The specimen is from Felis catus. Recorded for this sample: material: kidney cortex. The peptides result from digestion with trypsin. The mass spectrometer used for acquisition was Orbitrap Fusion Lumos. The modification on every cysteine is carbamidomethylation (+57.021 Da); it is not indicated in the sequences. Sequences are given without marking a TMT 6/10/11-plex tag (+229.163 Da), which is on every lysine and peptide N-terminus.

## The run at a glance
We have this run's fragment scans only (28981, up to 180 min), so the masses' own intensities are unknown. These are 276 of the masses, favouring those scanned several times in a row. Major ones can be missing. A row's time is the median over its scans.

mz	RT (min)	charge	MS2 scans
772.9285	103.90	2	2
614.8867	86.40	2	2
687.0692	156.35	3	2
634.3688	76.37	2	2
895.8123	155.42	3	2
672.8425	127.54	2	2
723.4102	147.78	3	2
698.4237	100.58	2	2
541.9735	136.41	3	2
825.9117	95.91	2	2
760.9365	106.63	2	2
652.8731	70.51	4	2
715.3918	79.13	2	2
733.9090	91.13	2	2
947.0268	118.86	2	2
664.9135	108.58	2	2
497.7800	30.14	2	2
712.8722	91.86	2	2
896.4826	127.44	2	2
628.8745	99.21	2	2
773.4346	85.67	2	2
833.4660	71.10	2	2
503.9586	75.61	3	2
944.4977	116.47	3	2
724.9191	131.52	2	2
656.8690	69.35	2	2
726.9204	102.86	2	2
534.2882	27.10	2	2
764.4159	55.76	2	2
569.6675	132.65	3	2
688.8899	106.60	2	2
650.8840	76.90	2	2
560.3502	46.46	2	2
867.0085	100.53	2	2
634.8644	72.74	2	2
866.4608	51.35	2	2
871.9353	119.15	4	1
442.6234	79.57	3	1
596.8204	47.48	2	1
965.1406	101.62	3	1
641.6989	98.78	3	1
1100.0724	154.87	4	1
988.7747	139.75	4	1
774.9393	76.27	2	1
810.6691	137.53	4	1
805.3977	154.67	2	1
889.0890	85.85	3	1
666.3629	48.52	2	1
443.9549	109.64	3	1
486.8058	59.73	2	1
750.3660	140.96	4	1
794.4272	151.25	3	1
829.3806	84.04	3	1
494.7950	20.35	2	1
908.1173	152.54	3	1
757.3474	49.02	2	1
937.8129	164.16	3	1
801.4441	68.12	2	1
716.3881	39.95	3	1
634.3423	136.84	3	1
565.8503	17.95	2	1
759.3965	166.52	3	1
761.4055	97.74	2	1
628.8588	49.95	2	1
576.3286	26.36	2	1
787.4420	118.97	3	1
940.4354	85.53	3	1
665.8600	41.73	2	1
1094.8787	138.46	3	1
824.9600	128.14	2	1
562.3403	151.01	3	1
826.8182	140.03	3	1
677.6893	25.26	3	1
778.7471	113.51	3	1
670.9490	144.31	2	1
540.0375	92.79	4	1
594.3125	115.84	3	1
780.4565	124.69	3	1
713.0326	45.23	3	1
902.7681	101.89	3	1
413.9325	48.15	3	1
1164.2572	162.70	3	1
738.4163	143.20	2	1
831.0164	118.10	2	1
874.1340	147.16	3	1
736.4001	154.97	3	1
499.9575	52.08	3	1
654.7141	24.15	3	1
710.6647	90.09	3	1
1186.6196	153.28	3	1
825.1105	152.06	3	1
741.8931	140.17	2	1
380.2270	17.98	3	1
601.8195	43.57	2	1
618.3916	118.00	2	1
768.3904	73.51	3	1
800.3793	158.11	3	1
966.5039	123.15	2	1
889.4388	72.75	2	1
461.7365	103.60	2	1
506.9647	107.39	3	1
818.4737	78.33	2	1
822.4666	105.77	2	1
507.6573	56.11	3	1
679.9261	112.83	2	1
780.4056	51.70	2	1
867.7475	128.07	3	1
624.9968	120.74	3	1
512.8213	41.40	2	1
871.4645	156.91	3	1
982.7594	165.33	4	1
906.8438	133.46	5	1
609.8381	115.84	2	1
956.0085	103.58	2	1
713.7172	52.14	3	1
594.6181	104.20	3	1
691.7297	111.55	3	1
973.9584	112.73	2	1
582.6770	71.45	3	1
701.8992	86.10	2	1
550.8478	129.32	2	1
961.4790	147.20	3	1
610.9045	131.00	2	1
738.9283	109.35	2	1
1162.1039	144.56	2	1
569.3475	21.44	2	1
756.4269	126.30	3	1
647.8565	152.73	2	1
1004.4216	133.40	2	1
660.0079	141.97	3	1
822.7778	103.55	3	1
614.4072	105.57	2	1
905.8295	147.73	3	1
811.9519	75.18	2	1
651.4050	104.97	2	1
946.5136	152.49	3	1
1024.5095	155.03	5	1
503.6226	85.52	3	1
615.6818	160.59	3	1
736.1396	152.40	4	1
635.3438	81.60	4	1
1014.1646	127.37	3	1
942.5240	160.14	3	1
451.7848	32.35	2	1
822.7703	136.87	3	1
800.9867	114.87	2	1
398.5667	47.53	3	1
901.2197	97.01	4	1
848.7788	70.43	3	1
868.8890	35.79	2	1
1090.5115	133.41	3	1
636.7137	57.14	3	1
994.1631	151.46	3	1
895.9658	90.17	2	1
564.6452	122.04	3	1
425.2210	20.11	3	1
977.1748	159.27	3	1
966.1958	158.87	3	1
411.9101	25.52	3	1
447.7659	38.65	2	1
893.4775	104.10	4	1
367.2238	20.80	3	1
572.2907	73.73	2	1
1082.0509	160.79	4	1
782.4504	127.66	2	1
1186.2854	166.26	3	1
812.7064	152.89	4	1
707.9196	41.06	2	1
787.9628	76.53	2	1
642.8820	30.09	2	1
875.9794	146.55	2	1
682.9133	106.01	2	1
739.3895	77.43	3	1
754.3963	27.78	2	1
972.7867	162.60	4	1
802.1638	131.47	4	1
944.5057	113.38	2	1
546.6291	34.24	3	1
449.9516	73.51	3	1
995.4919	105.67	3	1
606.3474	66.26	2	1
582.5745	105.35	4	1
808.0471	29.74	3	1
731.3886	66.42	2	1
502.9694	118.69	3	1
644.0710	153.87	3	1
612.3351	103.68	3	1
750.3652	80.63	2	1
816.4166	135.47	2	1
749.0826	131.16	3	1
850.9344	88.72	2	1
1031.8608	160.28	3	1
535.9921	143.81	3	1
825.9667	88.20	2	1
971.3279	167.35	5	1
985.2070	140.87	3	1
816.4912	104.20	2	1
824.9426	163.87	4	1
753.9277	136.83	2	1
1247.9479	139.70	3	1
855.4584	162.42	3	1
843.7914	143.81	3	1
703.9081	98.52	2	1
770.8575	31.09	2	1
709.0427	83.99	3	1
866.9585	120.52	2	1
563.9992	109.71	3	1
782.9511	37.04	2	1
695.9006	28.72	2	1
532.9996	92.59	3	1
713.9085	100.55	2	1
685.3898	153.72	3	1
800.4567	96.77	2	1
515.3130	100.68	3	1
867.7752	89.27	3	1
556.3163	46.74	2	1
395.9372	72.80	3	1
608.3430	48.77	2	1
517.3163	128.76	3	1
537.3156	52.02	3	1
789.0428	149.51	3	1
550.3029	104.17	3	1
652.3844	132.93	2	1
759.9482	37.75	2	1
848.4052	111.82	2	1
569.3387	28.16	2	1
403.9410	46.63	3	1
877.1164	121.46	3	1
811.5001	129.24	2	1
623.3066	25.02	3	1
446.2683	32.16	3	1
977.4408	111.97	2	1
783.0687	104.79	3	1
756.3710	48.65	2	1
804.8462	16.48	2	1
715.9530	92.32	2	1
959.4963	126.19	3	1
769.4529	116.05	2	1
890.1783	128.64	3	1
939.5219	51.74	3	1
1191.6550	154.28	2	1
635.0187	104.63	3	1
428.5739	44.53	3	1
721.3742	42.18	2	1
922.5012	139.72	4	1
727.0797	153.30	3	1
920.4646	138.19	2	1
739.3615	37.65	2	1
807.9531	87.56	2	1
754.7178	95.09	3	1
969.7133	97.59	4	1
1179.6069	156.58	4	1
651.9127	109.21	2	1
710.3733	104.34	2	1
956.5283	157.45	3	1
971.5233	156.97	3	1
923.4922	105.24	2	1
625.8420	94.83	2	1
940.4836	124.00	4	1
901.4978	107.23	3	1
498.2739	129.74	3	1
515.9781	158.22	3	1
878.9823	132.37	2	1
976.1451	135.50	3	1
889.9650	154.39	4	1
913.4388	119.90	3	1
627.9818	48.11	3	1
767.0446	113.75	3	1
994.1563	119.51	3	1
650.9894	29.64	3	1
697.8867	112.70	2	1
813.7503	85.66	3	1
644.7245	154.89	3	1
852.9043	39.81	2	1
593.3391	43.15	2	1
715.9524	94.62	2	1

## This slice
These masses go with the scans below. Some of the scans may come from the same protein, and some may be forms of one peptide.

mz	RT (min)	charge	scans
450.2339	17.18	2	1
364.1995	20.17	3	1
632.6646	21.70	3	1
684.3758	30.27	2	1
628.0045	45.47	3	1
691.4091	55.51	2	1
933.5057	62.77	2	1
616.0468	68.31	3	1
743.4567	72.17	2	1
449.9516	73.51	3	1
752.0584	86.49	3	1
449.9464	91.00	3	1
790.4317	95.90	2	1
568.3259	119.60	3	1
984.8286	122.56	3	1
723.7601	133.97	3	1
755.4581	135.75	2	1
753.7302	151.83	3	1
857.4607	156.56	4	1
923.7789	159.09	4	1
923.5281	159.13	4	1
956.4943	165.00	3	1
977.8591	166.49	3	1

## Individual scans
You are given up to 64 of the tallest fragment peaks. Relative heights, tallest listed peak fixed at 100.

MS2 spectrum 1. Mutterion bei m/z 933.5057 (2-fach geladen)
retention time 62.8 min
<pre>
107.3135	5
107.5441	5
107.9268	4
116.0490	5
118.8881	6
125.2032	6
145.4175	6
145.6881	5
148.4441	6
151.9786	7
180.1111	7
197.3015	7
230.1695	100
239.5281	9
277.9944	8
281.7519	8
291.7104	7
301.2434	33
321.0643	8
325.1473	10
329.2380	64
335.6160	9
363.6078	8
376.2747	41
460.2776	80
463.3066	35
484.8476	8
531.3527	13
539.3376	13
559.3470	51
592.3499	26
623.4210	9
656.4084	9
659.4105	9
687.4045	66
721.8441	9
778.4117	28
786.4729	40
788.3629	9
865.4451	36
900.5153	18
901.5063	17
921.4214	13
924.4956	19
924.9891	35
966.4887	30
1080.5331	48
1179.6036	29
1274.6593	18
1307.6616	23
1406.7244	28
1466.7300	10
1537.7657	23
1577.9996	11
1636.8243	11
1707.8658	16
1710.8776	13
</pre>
What each peak is:
376.2747,y1 +K
463.3066,y2 +S
592.3499,y3 +E
778.4117,y5 +GE
865.4451,y6 +S
966.4887,y7 +T
1080.5331,y8 +N
1179.6036,y9 +V
1307.6616,y10 +Q
1406.7244,y11 +V
1537.7657,y12 +M
329.2380,b1 +V
460.2776,b2 +M
559.3470,b3 +V
687.4045,b4 +Q
786.4729,b5 +V
900.5153,b6 +N
1274.6593,b10
301.2434,a1
531.3527,a3
659.4105,a4
924.4956,p-H2O^2+
924.9891,p-NH3^2+
230.1695,intact tag
Putative peptide: VMVQVNTSGEESK
Match confidence: 99%
Source protein: Pyridoxal phosphate homeostasis protein (PLPBP, A0ABI7ZY91)

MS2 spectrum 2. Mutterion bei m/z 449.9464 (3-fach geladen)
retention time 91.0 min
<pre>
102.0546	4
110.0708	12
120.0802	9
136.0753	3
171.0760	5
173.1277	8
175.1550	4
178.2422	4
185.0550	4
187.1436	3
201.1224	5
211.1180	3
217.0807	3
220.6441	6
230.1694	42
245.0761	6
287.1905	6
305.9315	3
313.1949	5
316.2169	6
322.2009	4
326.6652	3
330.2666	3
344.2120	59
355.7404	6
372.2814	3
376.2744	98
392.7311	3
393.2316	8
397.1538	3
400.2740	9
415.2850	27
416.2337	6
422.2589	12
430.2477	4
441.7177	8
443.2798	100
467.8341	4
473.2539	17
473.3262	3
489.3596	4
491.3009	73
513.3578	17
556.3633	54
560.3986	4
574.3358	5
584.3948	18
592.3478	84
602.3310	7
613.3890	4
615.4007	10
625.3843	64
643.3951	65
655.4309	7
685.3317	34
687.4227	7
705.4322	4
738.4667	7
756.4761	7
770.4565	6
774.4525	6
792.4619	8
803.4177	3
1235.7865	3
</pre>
What each peak is:
376.2744,y1 +K
491.3009,y2 +D
592.3478,y3 +T
705.4322,y4 +L
792.4619,y5 +S
344.2120,b1 +N
443.2798,b2 +V
556.3633,b3 +L
643.3951,b4 +S
756.4761,b5 +L
574.3358,y3-H2O
687.4227,y4-H2O
774.4525,y5-H2O
625.3843,b4-H2O
738.4667,b5-H2O
316.2169,a1
415.2850,a2
615.4007,a4
173.1277,int LS-CO
201.1224,int LS
217.0807,int TD
230.1694,intact tag
Putative peptide: NVLSLTDK
Match confidence: 99%
Source protein: Integrin beta-1 (ITGB1, P53713)

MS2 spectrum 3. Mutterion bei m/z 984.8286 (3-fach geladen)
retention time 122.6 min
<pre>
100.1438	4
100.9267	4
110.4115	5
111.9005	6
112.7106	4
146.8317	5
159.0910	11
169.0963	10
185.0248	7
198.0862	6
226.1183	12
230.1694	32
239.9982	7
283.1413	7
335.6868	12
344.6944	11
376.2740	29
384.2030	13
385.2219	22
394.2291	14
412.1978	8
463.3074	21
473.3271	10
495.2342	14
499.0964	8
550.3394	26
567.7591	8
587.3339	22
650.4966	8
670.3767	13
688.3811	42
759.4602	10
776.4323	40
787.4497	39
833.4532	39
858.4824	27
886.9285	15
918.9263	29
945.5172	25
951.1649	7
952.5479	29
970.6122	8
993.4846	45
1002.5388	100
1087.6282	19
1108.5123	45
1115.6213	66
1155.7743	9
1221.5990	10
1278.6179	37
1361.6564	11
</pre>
What each peak is: nothing assigned
Putative peptide: not identified

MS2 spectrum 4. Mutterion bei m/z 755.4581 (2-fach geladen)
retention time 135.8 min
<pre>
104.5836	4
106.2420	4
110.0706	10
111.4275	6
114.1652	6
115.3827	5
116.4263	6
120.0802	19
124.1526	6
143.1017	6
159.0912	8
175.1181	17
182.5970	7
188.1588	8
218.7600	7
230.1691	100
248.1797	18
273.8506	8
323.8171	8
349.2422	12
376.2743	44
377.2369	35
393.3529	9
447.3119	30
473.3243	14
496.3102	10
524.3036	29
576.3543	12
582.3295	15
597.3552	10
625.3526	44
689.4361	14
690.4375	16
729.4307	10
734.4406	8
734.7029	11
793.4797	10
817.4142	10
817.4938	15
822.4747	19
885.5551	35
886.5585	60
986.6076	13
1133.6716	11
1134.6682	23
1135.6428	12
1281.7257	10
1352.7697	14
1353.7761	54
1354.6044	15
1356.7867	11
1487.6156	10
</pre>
What each peak is:
376.2743,y1 +K
447.3119,y2 +A
576.3543,y3 +E
689.4361,y4 +L
885.5551,y6 +PV
986.6076,y7 +T
1133.6716,y8 +F
377.2369,b1 +F
524.3036,b2 +F
625.3526,b3 +T
349.2422,a1
496.3102,a2
597.3552,a3
120.0802,immonium F
230.1691,intact tag
Putative peptide: FFTPVLEAK
Match confidence: 99%
Source protein: Ammonium transporter Rh type B (RHBG, A0ABI7XDF3)

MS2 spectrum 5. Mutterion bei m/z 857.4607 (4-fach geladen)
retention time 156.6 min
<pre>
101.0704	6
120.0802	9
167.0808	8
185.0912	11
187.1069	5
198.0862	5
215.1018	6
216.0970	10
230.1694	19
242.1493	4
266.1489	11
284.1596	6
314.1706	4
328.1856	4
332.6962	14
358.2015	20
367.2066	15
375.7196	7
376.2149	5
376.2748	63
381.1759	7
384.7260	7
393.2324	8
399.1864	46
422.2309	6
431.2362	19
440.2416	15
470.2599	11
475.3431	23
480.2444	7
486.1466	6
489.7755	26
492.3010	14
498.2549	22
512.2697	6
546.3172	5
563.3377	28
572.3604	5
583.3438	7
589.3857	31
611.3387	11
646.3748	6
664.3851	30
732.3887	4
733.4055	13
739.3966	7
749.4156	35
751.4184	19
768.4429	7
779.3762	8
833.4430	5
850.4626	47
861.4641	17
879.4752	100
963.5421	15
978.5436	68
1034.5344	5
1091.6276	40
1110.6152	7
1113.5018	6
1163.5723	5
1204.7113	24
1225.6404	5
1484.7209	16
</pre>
What each peak is:
376.2748,y1 +K
475.3431,y2 +V
589.3857,y3 +N
749.4156,y4 +C
850.4626,y5 +T
963.5421,y6 +L
1110.6152,y7 +F
1225.6404,y8 +D
1484.7209,y11 +GSD
393.2324,b1 +Y
492.3010,b2 +V
563.3377,b3 +A
664.3851,b4 +T
751.4184,b5 +S
879.4752,b6 +Q
978.5436,b7 +V
1091.6276,b8 +L
1204.7113,b9 +L
572.3604,y3-NH3
732.3887,y4-NH3
833.4430,y5-NH3
646.3748,b4-H2O
733.4055,b5-H2O
861.4641,b6-H2O
167.0808,int PS-H2O
185.0912,int PS
187.1069,int SV
198.0862,int SQ-H2O
215.1018,int VD
216.0970,int SQ
242.1493,int LQ
266.1489,int PSV-H2O
284.1596,int PSV
314.1706,int VDV
328.1856,int DVL
399.1864,int PSVD
498.2549,int PSVDV
611.3387,int PSVDVL
101.0704,immonium Q
120.0802,immonium F
230.1694,intact tag
Putative peptide: YVATSQVLLPSVDVLQGSDDFLTCNVK
Match confidence: 99%
Source protein: Ig-like domain-containing protein (A0ABI7Y275)

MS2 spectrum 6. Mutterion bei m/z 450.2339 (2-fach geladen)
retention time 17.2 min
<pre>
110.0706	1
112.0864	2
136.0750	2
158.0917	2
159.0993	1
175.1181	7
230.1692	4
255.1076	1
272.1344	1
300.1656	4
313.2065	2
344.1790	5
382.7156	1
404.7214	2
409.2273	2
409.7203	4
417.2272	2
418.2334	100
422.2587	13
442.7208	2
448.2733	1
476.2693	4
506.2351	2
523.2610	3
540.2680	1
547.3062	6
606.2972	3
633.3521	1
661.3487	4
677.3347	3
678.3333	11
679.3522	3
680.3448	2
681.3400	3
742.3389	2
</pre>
What each peak is: nothing assigned
Putative peptide: no reliable match

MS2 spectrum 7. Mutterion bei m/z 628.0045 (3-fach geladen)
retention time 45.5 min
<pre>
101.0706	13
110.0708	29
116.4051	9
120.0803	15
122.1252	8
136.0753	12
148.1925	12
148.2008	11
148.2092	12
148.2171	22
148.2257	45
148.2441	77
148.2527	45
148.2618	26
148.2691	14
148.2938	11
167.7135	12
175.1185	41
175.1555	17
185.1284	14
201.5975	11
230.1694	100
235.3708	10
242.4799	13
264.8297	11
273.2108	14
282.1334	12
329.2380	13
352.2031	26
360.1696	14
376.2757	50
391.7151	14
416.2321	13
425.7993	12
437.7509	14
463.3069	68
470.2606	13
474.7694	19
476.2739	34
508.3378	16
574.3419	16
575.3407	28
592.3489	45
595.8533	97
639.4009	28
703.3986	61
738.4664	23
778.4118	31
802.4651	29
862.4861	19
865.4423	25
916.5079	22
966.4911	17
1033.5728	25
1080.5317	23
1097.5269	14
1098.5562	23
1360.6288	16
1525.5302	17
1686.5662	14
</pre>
Compared with scan 1, the neutral mass is about 15.99 Da heavier. Shared peaks include scan 1's b1, y1, y2, y3, y5, y6, y7 and y8. Shifted by that mass: scan 1's b2 to 476.2739, b3 to 575.3407, b4 to 703.3986, b5 to 802.4651, b6 to 916.5079.
What each peak is:
376.2757,y1 +K
463.3069,y2 +S
592.3489,y3 +E
778.4118,y5 +GE
865.4423,y6 +S
966.4911,y7 +T
1080.5317,y8 +N
329.2380,b1 +V
476.2739,b2 +M[Oxidation]
575.3407,b3 +V
703.3986,b4 +Q
802.4651,b5 +V
916.5079,b6 +N
574.3419,y3-H2O
639.4009,b4-CH4SO
738.4664,b5-CH4SO
101.0706,immonium Q
230.1694,intact tag
Putative peptide: VM[Oxidation]VQVNTSGEESK
Match confidence: 99%
Source protein: Pyridoxal phosphate homeostasis protein (PLPBP, A0ABI7ZY91)

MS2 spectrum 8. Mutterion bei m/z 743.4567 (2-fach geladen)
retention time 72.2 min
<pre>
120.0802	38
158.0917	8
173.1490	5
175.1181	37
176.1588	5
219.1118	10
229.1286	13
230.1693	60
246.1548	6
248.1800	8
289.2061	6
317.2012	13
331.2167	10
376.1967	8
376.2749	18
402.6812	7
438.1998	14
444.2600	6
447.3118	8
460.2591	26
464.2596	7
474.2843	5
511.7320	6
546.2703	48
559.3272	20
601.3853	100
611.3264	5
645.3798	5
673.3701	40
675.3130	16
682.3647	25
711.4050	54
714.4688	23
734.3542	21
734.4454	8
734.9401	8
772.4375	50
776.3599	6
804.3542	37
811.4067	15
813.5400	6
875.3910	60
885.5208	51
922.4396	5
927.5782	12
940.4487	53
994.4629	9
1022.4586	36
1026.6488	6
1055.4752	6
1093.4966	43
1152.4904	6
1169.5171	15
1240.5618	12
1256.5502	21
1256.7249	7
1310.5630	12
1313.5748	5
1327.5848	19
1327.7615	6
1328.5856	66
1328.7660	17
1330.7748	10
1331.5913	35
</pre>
What each peak is:
376.2749,y1 +K
447.3118,y2 +A
601.3853,y4 +PG
714.4688,y5 +L
813.5400,y6 +V
927.5782,y7 +N
1026.6488,y8 +V
331.2167,b1 +T
460.2591,b2 +E
559.3272,b3 +V
673.3701,b4 +N
772.4375,b5 +V
885.5208,b6 +L
645.3798,a4
734.4454,p-H2O^2+
734.9401,p-NH3^2+
230.1693,intact tag
Putative peptide: TEVNVLPGAK
Match confidence: 99%
Source protein: Inter-alpha-trypsin inhibitor heavy chain 2 (ITIH2, A0ABI7Y5K4)
Probable second peptide in the scan: SNDEEAFAFAR [z=2] - y1 175.1181, y2 246.1548, y4 464.2596, b3 546.2703, y5 611.3264, b4 675.3130, y6 682.3647, b5 804.3542, y7 811.4067, b6 875.3910, y8 940.4487, b7 1022.4586, y9 1055.4752, b8 1093.4966, y10 1169.5171, b9 1240.5618

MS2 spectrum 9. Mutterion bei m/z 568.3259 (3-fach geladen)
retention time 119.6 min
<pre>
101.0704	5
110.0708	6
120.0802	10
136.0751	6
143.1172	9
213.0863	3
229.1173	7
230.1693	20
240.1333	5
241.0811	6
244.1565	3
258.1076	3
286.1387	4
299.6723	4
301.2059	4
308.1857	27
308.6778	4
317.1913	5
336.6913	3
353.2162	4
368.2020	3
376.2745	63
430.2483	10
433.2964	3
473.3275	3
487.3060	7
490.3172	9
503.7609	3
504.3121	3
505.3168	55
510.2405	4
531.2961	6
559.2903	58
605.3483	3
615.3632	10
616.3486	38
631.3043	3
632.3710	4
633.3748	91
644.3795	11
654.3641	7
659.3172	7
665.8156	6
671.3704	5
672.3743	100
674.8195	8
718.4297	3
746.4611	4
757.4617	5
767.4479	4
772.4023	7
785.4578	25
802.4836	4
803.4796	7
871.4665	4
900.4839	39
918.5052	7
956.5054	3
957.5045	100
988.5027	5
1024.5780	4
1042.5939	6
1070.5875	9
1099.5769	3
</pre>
What each peak is:
376.2745,y1 +K
505.3168,y2 +E
633.3748,y3 +Q
317.1913,y3^2+
746.4611,y4 +I
803.4796,y5 +G
918.5052,y6 +D
301.2059,b1 +A
430.2483,b2 +E
559.2903,b3 +E
672.3743,b4 +L
785.4578,b5 +L
900.4839,b6 +D
957.5045,b7 +G
1070.5875,b8 +I
487.3060,y2-H2O
244.1565,y2-H2O^2+
615.3632,y3-H2O
616.3486,y3-NH3
308.1857,y3-H2O^2+
308.6778,y3-NH3^2+
654.3641,b4-H2O
767.4479,b5-H2O
531.2961,a3
644.3795,a4
757.4617,a5
1042.5939,a8
229.1173,int LD
258.1076,int QE
286.1387,int LDG
101.0704,immonium Q
230.1693,intact tag
Putative peptide: AEELLDGIQEK
Match confidence: 99%
Source protein: N-acetylneuraminate lyase (NPL, A0ABI7WEC0)

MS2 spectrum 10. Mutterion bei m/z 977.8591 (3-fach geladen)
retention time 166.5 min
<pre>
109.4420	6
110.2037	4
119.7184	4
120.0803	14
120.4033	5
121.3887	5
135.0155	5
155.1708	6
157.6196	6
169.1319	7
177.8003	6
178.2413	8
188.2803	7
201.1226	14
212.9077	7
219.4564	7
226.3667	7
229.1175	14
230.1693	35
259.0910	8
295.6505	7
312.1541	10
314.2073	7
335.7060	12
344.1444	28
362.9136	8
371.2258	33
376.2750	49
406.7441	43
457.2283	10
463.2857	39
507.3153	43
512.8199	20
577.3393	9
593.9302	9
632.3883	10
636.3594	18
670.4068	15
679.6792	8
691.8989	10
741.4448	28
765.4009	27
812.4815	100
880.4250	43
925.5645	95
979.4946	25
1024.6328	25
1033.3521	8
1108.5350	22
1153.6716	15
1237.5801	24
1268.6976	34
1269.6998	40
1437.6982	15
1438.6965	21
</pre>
What each peak is:
376.2750,y1 +K
507.3153,y2 +M
636.3594,y3 +E
765.4009,y4 +E
880.4250,y5 +D
979.4946,y6 +V
1108.5350,y7 +E
1237.5801,y8 +E
1437.6982,y10 +SL
670.4068,b4
741.4448,b5 +A
812.4815,b6 +A
925.5645,b7 +L
1024.6328,b8 +V
1153.6716,b9 +E
1268.6976,b10 +D
201.1226,int IS
229.1175,int VE
259.0910,int EE
314.2073,int IIS
344.1444,int VED
457.2283,int LVED
230.1693,intact tag
1269.6998,b10 iso1
1438.6965,y10 iso1
Putative peptide: VNLNAALVEDIISLEEVDEEMK
Match confidence: 99%
Source protein: Ribosome-recycling factor, mitochondrial (MRRF, A0ABI7X879)

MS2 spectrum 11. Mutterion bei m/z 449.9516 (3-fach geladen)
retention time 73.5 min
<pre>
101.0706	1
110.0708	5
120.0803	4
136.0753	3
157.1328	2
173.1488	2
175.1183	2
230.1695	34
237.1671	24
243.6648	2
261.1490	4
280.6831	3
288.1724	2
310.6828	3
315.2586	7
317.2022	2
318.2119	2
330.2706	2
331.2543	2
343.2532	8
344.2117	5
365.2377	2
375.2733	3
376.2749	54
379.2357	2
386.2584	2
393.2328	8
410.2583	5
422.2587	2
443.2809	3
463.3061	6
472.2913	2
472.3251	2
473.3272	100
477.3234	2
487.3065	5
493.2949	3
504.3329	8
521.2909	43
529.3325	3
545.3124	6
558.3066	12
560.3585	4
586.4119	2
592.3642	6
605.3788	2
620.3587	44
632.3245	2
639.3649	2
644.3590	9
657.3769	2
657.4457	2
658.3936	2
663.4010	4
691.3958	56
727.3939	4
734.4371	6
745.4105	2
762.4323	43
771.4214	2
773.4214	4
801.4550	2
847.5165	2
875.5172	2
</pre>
What each peak is: nothing assigned
Putative peptide: no reliable match

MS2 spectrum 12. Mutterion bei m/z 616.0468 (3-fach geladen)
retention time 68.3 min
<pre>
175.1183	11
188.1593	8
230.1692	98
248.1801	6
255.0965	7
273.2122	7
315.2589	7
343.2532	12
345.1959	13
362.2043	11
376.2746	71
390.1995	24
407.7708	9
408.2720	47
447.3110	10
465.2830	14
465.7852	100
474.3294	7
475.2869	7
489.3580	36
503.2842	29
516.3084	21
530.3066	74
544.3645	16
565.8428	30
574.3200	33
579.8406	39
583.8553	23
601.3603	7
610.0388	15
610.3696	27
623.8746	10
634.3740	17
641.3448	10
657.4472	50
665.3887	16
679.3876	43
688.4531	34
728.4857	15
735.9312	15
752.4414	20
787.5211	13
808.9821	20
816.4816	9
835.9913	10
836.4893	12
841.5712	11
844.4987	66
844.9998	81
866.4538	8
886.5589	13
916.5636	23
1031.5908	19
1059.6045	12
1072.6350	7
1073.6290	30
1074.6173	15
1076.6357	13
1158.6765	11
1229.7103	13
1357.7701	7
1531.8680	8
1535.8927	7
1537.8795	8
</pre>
What each peak is:
376.2746,y1 +K
489.3580,y2 +L
688.4531,y4 +AQ
787.5211,y5 +V
916.5636,y6 +E
1031.5908,y7 +D
752.4414,y9^2+ +KD
343.2532,b1 +L
408.2720,b3^2+ +KD
465.7852,b4^2+ +D
1059.6045,b5 +E
530.3066,b5^2+
1158.6765,b6 +V
579.8406,b6^2+
1229.7103,b7 +A
1357.7701,b8 +Q
679.3876,b8^2+
735.9312,b9^2+ +L
315.2589,a1
610.0388,p-H2O^3+
610.3696,p-NH3^3+
230.1692,intact tag
Putative peptide: LKDDEVAQLK
Match confidence: 99%
Source protein: L-lactate dehydrogenase (LDHB, A0ABI7YQD8)

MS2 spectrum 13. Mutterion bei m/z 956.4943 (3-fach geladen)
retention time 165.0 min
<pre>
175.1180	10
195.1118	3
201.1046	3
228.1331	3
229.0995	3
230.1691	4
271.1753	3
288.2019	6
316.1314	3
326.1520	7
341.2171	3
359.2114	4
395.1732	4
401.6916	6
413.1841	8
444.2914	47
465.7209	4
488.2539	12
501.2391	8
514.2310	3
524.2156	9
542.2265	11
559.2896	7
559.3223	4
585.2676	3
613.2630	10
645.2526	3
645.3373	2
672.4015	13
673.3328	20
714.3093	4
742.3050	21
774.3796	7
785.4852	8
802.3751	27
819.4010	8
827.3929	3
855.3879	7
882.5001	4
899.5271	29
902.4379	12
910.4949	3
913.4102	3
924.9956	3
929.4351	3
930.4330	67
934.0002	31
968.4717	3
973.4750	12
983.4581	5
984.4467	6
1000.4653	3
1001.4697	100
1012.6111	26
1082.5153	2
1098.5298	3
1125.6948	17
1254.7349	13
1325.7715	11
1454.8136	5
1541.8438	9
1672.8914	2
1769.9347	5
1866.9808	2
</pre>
What each peak is:
175.1180,y1 +R
288.2019,y2 +L
444.2914,y4 +GV
559.3223,y5 +D
672.4015,y6 +I
785.4852,y7 +L
899.5271,y8 +N
1012.6111,y9 +I
1125.6948,y10 +L
1254.7349,y11 +E
1325.7715,y12 +A
1454.8136,y13 +E
1541.8438,y14 +S
1672.8914,y15 +M
1769.9347,y16 +P
1866.9808,y17 +P
934.0002,y17^2+
359.2114,b1 +E
488.2539,b2 +E
559.2896,b3 +A
673.3328,b4 +N
802.3751,b5 +E
930.4330,b6 +Q
1001.4697,b7 +A
1098.5298,b8 +P
271.1753,y2-NH3
882.5001,y8-NH3
924.9956,y17-H2O^2+
913.4102,b6-NH3
983.4581,b7-H2O
984.4467,b7-NH3
645.3373,a4
774.3796,a5
902.4379,a6
973.4750,a7
195.1118,int PP
201.1046,int PM-CO
228.1331,int IN
229.0995,int PM
316.1314,int PMS
326.1520,int PPM
341.2171,int LIN
413.1841,int PPMS
542.2265,int PPMSE
613.2630,int PPMSEA
645.2526,int PMSEAE
230.1691,intact tag
Putative peptide: EEANEQAPPMSEAELINLIDGVLR
Match confidence: 99%
Source protein: Multiple coagulation factor deficiency 2, ER cargo receptor complex subunit (A0ABI7X503)

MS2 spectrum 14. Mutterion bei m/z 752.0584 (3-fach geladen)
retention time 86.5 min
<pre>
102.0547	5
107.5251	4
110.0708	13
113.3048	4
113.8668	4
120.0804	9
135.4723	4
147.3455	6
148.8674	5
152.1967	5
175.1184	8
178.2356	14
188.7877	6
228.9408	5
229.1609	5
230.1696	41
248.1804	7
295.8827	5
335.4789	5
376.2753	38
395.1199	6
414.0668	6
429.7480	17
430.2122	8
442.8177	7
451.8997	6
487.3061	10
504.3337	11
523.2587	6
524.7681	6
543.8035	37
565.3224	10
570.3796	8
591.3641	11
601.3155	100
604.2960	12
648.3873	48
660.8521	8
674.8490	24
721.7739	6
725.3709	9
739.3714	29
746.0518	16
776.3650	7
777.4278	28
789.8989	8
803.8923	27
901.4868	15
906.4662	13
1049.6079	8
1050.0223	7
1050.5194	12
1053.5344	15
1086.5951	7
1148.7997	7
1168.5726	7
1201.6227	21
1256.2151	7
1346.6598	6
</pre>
What each peak is:
376.2753,y1 +K
504.3337,y2 +Q
591.3641,y3 +S
648.3873,y4 +G
777.4278,y5 +E
906.4662,y6 +E
1053.5344,y7 +F
1168.5726,y8 +D
429.7480,b5^2+
1086.5951,b7 +LD
543.8035,b7^2+
1201.6227,b8 +D
601.3155,b8^2+
674.8490,b9^2+ +F
739.3714,b10^2+ +E
803.8923,b11^2+ +E
487.3061,y2-NH3
746.0518,p-H2O^3+
102.0547,immonium E
120.0804,immonium F
230.1696,intact tag
Putative peptide: TRLEELDDFEEGSQK
Match confidence: 99%
Source protein: VPS35 endosomal protein-sorting factor-like (VPS35L, A0ABI7ZDQ0)

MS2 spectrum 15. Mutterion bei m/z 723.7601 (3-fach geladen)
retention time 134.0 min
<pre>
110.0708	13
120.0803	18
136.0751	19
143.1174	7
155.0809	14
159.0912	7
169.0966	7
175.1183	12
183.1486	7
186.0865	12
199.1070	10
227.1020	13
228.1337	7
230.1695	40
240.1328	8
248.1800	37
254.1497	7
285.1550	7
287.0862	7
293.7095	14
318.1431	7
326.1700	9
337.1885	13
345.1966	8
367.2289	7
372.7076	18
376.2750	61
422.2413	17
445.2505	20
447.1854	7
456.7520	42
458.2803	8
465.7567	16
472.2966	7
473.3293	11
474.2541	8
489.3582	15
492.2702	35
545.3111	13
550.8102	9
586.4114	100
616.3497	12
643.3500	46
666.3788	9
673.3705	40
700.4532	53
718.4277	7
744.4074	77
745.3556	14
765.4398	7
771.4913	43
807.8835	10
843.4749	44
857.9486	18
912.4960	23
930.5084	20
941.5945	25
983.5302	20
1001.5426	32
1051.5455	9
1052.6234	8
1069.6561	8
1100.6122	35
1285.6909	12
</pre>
What each peak is:
376.2750,y1 +K
489.3582,y2 +I
586.4114,y3 +P
293.7095,y3^2+
700.4532,y4 +N
771.4913,y5 +A
941.5945,y7 +GI
1069.6561,y8 +Q
345.1966,b1 +D
458.2803,b2 +L
545.3111,b3 +S
616.3497,b4 +A
673.3705,b5 +G
744.4074,b6 +A
843.4749,b7 +V
930.5084,b8 +S
1001.5426,b9 +A
1100.6122,b10 +V
1285.6909,b12 +QG
1052.6234,y8-NH3
912.4960,b8-H2O
983.5302,b9-H2O
186.0865,int QG
228.1337,int VQ
285.1550,int VQG
230.1695,intact tag
Putative peptide: DLSAGAVSAVQGIANPIK
Match confidence: 99%
Source protein: Isoaspartyl peptidase/L-asparaginase (ASRGL1, A0ABI8ARW8)

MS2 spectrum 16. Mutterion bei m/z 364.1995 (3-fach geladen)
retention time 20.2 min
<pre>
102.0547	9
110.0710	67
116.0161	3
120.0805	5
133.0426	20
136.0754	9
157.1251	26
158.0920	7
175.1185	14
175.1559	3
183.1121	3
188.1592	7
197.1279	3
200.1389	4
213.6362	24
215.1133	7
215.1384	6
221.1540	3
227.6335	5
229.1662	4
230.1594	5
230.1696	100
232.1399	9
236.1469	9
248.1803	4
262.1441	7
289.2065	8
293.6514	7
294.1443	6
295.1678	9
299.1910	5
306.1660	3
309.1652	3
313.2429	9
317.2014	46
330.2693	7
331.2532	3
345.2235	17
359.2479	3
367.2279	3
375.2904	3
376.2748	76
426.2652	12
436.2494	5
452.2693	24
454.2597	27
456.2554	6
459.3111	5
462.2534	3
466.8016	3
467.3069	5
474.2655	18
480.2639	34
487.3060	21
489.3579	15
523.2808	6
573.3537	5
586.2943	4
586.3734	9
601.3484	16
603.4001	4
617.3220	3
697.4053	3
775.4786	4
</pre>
What each peak is:
175.1185,y1 +R
232.1399,y2 +G
345.2235,y3 +I
474.2655,y4 +E
306.1660,y5^2+ +H
317.2014,b1 +S
480.2639,b2 +Y
617.3220,b3 +H
309.1652,b3^2+
158.0920,y1-NH3
215.1133,y2-NH3
456.2554,y4-H2O
462.2534,b2-H2O
289.2065,a1
452.2693,a2
102.0547,immonium E
110.0710,immonium H
136.0754,immonium Y
230.1696,intact tag
Putative peptide: SYHEIGR
Match confidence: 99%
Source protein: Anion exchange protein (SLC4A4, A0ABI7XV37)

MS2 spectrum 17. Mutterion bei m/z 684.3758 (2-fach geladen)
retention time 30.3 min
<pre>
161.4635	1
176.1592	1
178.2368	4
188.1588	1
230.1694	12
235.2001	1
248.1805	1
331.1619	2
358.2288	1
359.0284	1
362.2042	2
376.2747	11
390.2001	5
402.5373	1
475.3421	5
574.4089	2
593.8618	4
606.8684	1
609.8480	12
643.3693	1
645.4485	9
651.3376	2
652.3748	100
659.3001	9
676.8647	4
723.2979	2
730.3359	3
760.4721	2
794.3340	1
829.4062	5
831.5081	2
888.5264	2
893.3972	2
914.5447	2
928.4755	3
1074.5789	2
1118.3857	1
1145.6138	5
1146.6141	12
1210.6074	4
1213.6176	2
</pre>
What each peak is:
376.2747,y1 +K
475.3421,y2 +V
574.4089,y3 +V
645.4485,y4 +A
760.4721,y5 +D
831.5081,y6 +A
390.2001,b1 +C
723.2979,b4 +M[Oxidation]AD
794.3340,b5 +A
893.3972,b6 +V
914.5447,y7-CH4SO
659.3001,b4-CH4SO
730.3359,b5-CH4SO
829.4062,b6-CH4SO
928.4755,b7-CH4SO
362.2042,a1
652.3748,p-CH4SO^2+
230.1694,intact tag
Putative peptide: CM[Oxidation]ADAVVK
Match confidence: 99%
Source protein: MICOS complex subunit MIC10 (A0ABI7ZIM1)

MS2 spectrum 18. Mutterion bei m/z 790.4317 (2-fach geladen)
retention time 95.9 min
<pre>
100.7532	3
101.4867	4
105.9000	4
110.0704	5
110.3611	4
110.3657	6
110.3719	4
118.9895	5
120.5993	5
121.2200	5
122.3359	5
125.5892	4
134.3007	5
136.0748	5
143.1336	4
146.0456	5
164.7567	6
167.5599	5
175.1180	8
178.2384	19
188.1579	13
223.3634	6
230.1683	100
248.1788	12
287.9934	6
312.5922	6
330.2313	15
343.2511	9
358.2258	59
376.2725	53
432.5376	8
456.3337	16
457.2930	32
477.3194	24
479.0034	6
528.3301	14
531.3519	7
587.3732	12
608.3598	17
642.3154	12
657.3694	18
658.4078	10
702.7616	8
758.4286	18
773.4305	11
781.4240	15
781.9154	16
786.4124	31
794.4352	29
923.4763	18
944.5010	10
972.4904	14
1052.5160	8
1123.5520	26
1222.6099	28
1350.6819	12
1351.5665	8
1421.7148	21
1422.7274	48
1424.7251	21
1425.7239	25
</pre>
What each peak is:
376.2725,y1 +K
477.3194,y2 +T
608.3598,y3 +M
794.4352,y4 +W
923.4763,y5 +E
1052.5160,y6 +E
1123.5520,y7 +A
358.2258,b1 +Q
457.2930,b2 +V
528.3301,b3 +A
657.3694,b4 +E
786.4124,b5 +E
972.4904,b6 +W
330.2313,a1
944.5010,a6
781.4240,p-H2O^2+
781.9154,p-NH3^2+
230.1683,intact tag
Putative peptide: QVAEEWMTK
Match confidence: 99%
Source protein: N-acetylneuraminate lyase (NPL, A0ABI7WEC0)

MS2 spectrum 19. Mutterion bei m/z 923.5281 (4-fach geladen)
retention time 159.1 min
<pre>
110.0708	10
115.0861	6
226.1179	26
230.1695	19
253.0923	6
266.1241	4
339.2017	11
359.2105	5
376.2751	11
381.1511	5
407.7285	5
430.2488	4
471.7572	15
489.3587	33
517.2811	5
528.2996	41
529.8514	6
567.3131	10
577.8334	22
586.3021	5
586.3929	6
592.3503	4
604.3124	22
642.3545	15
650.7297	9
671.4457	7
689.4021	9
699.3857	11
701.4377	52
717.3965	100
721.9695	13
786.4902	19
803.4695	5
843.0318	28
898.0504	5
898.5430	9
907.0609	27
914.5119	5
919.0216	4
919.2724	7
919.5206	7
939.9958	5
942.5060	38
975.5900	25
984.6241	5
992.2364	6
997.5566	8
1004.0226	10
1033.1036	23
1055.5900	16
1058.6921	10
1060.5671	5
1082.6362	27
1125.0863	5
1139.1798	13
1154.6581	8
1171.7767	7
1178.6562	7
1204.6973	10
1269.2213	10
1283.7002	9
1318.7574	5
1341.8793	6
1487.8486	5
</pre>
What each peak is:
376.2751,y1 +K
489.3587,y2 +L
701.4377,y4 +PD
1058.6921,y5 +K
529.8514,y5^2+
1171.7767,y6 +L
586.3929,y6^2+
1341.8793,y8 +GL
671.4457,y8^2+
721.9695,y9^2+ +T
786.4902,y10^2+ +E
843.0318,y11^2+ +I
907.0609,y12^2+ +Q
975.5900,y13^2+ +H
650.7297,y13^3+
1033.1036,y14^2+ +D
1082.6362,y15^2+ +V
1139.1798,y16^2+ +I
1204.6973,y17^2+ +M
803.4695,y17^3+
1269.2213,y18^2+ +E
1318.7574,y19^2+ +V
1487.8486,y22^2+ +PQL
992.2364,y22^3+
359.2105,b1 +E
430.2488,b2 +A
517.2811,b3 +S
604.3124,b4 +S
717.3965,b5 +L
942.5060,b7 +PQ
1055.5900,b8 +L
1154.6581,b9 +V
1283.7002,b10 +E
939.9958,b15^2+
1004.0226,b16^2+ +Q
1060.5671,b17^2+ +I
1125.0863,b18^2+ +E
997.5566,b23^3+
898.0504,y12-H2O^2+
898.5430,y12-NH3^2+
586.3021,b4-H2O
699.3857,b5-H2O
689.4021,a5
914.5119,a7
919.0216,p-H2O^4+
919.2724,p-NH3^4+
226.1179,int PQ
253.0923,int DH
266.1241,int HQ
339.2017,int LPQ
381.1511,int DHQ
567.3131,int PQLVE
110.0708,immonium H
230.1695,intact tag
919.5206,p-NH3^4+ iso1
Putative peptide: EASSLPQLVEMIVDHQIETGLLKPDLK
Match confidence: 99%
Source protein: Anion exchange protein (SLC4A4, A0ABI7XV37)

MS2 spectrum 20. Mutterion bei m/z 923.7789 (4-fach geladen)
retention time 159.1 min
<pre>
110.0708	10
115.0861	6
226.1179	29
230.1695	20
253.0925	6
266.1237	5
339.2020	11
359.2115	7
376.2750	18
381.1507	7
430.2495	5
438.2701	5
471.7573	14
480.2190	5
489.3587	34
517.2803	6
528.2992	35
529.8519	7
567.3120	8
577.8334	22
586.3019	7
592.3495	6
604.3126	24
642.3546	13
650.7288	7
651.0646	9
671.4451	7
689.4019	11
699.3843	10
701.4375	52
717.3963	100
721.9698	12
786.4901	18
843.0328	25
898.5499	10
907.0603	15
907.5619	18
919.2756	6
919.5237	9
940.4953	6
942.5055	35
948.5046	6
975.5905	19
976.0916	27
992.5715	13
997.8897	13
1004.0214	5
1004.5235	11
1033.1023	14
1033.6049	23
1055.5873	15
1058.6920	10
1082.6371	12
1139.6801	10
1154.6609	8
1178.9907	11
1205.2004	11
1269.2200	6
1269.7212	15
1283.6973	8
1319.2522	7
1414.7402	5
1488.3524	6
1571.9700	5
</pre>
What each peak is:
376.2750,y1 +K
489.3587,y2 +L
701.4375,y4 +PD
1058.6920,y5 +K
529.8519,y5^2+
671.4451,y8^2+ +GLL
721.9698,y9^2+ +T
1571.9700,y10 +E
786.4901,y10^2+
843.0328,y11^2+ +I
907.0603,y12^2+ +Q
975.5905,y13^2+ +H
650.7288,y13^3+
1033.1023,y14^2+ +D
1082.6371,y15^2+ +V
1269.2200,y18^2+ +EMI
359.2115,b1 +E
430.2495,b2 +A
517.2803,b3 +S
604.3126,b4 +S
717.3963,b5 +L
942.5055,b7 +PQ
1055.5873,b8 +L
1154.6609,b9 +V
1283.6973,b10 +E
1414.7402,b11 +M
1004.0214,b16^2+
898.5499,y12-NH3^2+
586.3019,b4-H2O
699.3843,b5-H2O
689.4019,a5
919.2756,p-NH3^4+
226.1179,int PQ
253.0925,int DH
266.1237,int HQ
339.2020,int LPQ
381.1507,int DHQ
438.2701,int PQLV
480.2190,int VDHQ
567.3120,int PQLVE
110.0708,immonium H
230.1695,intact tag
651.0646,y13^3+ iso1
907.5619,y12^2+ iso1
919.5237,p-NH3^4+ iso1
976.0916,y13^2+ iso1
1004.5235,b16^2+ iso1
1033.6049,y14^2+ iso1
1269.7212,y18^2+ iso1
Putative peptide: EASSLPQLVEMIVDHQIETGLLKPDLK selected as M+1
Match confidence: 90%
Source protein: Anion exchange protein (SLC4A4, A0ABI7XV37)

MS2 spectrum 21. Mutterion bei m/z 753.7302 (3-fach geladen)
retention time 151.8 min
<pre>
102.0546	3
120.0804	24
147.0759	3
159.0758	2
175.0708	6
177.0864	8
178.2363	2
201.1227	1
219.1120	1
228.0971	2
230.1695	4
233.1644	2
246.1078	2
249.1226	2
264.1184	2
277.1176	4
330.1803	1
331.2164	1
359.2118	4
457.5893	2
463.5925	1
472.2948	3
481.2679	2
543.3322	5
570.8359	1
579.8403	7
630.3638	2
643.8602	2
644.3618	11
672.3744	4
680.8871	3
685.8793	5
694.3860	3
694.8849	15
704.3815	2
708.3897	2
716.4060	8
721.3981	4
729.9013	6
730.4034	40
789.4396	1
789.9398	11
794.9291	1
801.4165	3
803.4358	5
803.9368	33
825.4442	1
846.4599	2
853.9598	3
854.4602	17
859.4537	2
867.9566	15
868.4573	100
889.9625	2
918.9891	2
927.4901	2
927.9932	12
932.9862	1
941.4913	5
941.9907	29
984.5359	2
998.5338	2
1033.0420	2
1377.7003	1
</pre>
What each peak is:
177.0864,y2 +SA
264.1184,y3 +S
359.2118,b1 +E
472.2948,b2 +L
543.3322,b3 +A
672.3744,b4 +E
801.4165,b5 +E
579.8403,b6^2+ +K
644.3618,b7^2+ +E
694.8849,b8^2+ +T
730.4034,b9^2+ +A
803.9368,b10^2+ +F
868.4573,b11^2+ +E
941.9907,b12^2+ +F
998.5338,b13^2+ +L
159.0758,y2-H2O
246.1078,y3-H2O
570.8359,b6-H2O^2+
685.8793,b8-H2O^2+
721.3981,b9-H2O^2+
794.9291,b10-H2O^2+
859.4537,b11-H2O^2+
932.9862,b12-H2O^2+
1033.0420,b14-H2O^2+
331.2164,a1
147.0759,int SS-CO
175.0708,int SS
201.1227,int LS
219.1120,int AF
249.1226,int FE-CO
277.1176,int FE
102.0546,immonium E
120.0804,immonium F
230.1695,intact tag
Putative peptide: ELAEEKETAFEFLSSA
Match confidence: 99%
Source protein: Malate dehydrogenase, cytoplasmic (MDH1, Q7YRU4)

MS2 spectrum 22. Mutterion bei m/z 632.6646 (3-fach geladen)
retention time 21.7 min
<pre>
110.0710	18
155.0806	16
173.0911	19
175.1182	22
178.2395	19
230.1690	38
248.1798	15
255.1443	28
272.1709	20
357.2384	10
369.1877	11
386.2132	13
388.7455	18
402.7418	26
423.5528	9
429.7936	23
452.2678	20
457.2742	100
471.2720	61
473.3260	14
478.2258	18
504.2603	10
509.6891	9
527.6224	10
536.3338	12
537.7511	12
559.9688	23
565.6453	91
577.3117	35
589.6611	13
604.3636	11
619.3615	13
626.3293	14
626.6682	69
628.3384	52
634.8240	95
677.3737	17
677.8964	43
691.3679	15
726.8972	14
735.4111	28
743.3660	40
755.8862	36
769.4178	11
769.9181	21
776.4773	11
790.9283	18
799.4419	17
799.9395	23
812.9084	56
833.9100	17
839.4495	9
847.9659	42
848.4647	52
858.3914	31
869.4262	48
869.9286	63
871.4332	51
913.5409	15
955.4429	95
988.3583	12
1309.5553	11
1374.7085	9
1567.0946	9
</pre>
What each peak is:
175.1182,y1 +R
272.1709,y2 +P
386.2132,y3 +N
628.3384,y5 +IE
743.3660,y6 +D
858.3914,y7 +D
955.4429,y8 +P
478.2258,y8^2+
1309.5553,y11 +GCH
402.7418,b3^2+ +KGC
471.2720,b4^2+ +H
577.3117,b6^2+ +PD
634.8240,b7^2+ +D
691.3679,b8^2+ +I
755.8862,b9^2+ +E
812.9084,b10^2+ +N
255.1443,y2-NH3
369.1877,y3-NH3
537.7511,y9-H2O^2+
776.4773,a3
110.0710,immonium H
230.1690,intact tag
Putative peptide: KGCHPDDIENPR
Match confidence: 99%
Source protein: Integrin beta-1 (ITGB1, P53713)

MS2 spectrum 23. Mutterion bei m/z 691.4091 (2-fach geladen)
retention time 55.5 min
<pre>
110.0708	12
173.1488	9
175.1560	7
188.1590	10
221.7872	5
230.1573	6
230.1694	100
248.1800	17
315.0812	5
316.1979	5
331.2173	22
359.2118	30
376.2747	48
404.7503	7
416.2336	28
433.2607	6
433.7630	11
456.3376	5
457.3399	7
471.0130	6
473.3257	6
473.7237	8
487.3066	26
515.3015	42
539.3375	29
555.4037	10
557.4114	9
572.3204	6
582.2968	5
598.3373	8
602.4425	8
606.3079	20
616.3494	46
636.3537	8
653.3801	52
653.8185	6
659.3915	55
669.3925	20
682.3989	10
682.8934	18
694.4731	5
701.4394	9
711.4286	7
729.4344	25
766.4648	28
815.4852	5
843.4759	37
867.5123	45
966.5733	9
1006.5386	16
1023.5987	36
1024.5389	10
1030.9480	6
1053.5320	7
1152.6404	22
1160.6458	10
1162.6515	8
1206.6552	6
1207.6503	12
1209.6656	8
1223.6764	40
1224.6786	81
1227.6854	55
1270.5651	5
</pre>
What each peak is:
376.2747,y1 +K
539.3375,y2 +Y
653.3801,y3 +N
766.4648,y4 +I
867.5123,y5 +T
966.5733,y6 +V
1023.5987,y7 +G
359.2118,b1 +E
416.2336,b2 +G
515.3015,b3 +V
616.3494,b4 +T
729.4344,b5 +I
843.4759,b6 +N
1006.5386,b7 +Y
636.3537,y3-NH3
598.3373,b4-H2O
711.4286,b5-H2O
331.2173,a1
487.3066,a3
701.4394,a5
815.4852,a6
682.3989,p-H2O^2+
682.8934,p-NH3^2+
230.1694,intact tag
Putative peptide: EGVTINYK
Match confidence: 99%
Source protein: a variant or close relative of Integrin beta-1 (ITGB1, P53713)

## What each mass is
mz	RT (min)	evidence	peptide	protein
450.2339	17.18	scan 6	unknown	-
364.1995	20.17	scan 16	SYHEIGR	SLC4A4
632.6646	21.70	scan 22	KGCHPDDIENPR	ITGB1
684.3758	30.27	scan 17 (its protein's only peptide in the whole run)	CM[Oxidation]ADAVVK	MICOS complex subunit MIC10 (A0ABI7ZIM1) (rests on one peptide)
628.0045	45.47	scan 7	VM[Oxidation]VQVNTSGEESK	PLPBP
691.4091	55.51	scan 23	EGVTINYK	a variant or close relative of ITGB1
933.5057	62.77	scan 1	VMVQVNTSGEESK	PLPBP
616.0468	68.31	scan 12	LKDDEVAQLK	LDHB
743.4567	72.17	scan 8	TEVNVLPGAK	ITIH2
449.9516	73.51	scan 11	unknown	-
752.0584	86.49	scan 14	TRLEELDDFEEGSQK	VPS35L
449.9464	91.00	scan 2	NVLSLTDK	ITGB1
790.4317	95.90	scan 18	QVAEEWMTK	NPL
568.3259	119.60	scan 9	AEELLDGIQEK	NPL
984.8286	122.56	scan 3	unknown	-
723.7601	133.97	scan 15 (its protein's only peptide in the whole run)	DLSAGAVSAVQGIANPIK	ASRGL1 (rests on one peptide)
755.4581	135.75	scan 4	FFTPVLEAK	RHBG
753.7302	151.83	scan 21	ELAEEKETAFEFLSSA	MDH1
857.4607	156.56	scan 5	YVATSQVLLPSVDVLQGSDDFLTCNVK	Ig-like domain-containing protein (A0ABI7Y275)
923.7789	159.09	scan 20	EASSLPQLVEMIVDHQIETGLLKPDLK selected as M+1	SLC4A4
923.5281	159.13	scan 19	EASSLPQLVEMIVDHQIETGLLKPDLK	SLC4A4
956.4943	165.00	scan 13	EEANEQAPPMSEAELINLIDGVLR	Multiple coagulation factor deficiency 2, ER cargo receptor complex subunit (A0ABI7X503)
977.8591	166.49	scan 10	VNLNAALVEDIISLEEVDEEMK	MRRF

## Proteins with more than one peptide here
- Scans 2, 22 and 23: 3 peptides of Integrin beta-1 (ITGB1, P53713) or of its close relatives.
- Scans 9 and 18: 2 peptides of N-acetylneuraminate lyase (NPL, A0ABI7WEC0). These scans cover residues 65-73 and 155-165 of its 320 residues.
- Scans 16, 19 and 20: 2 peptides of Anion exchange protein (SLC4A4, A0ABI7XV37). These scans cover residues 210-236 and 403-409 of its 1148 residues.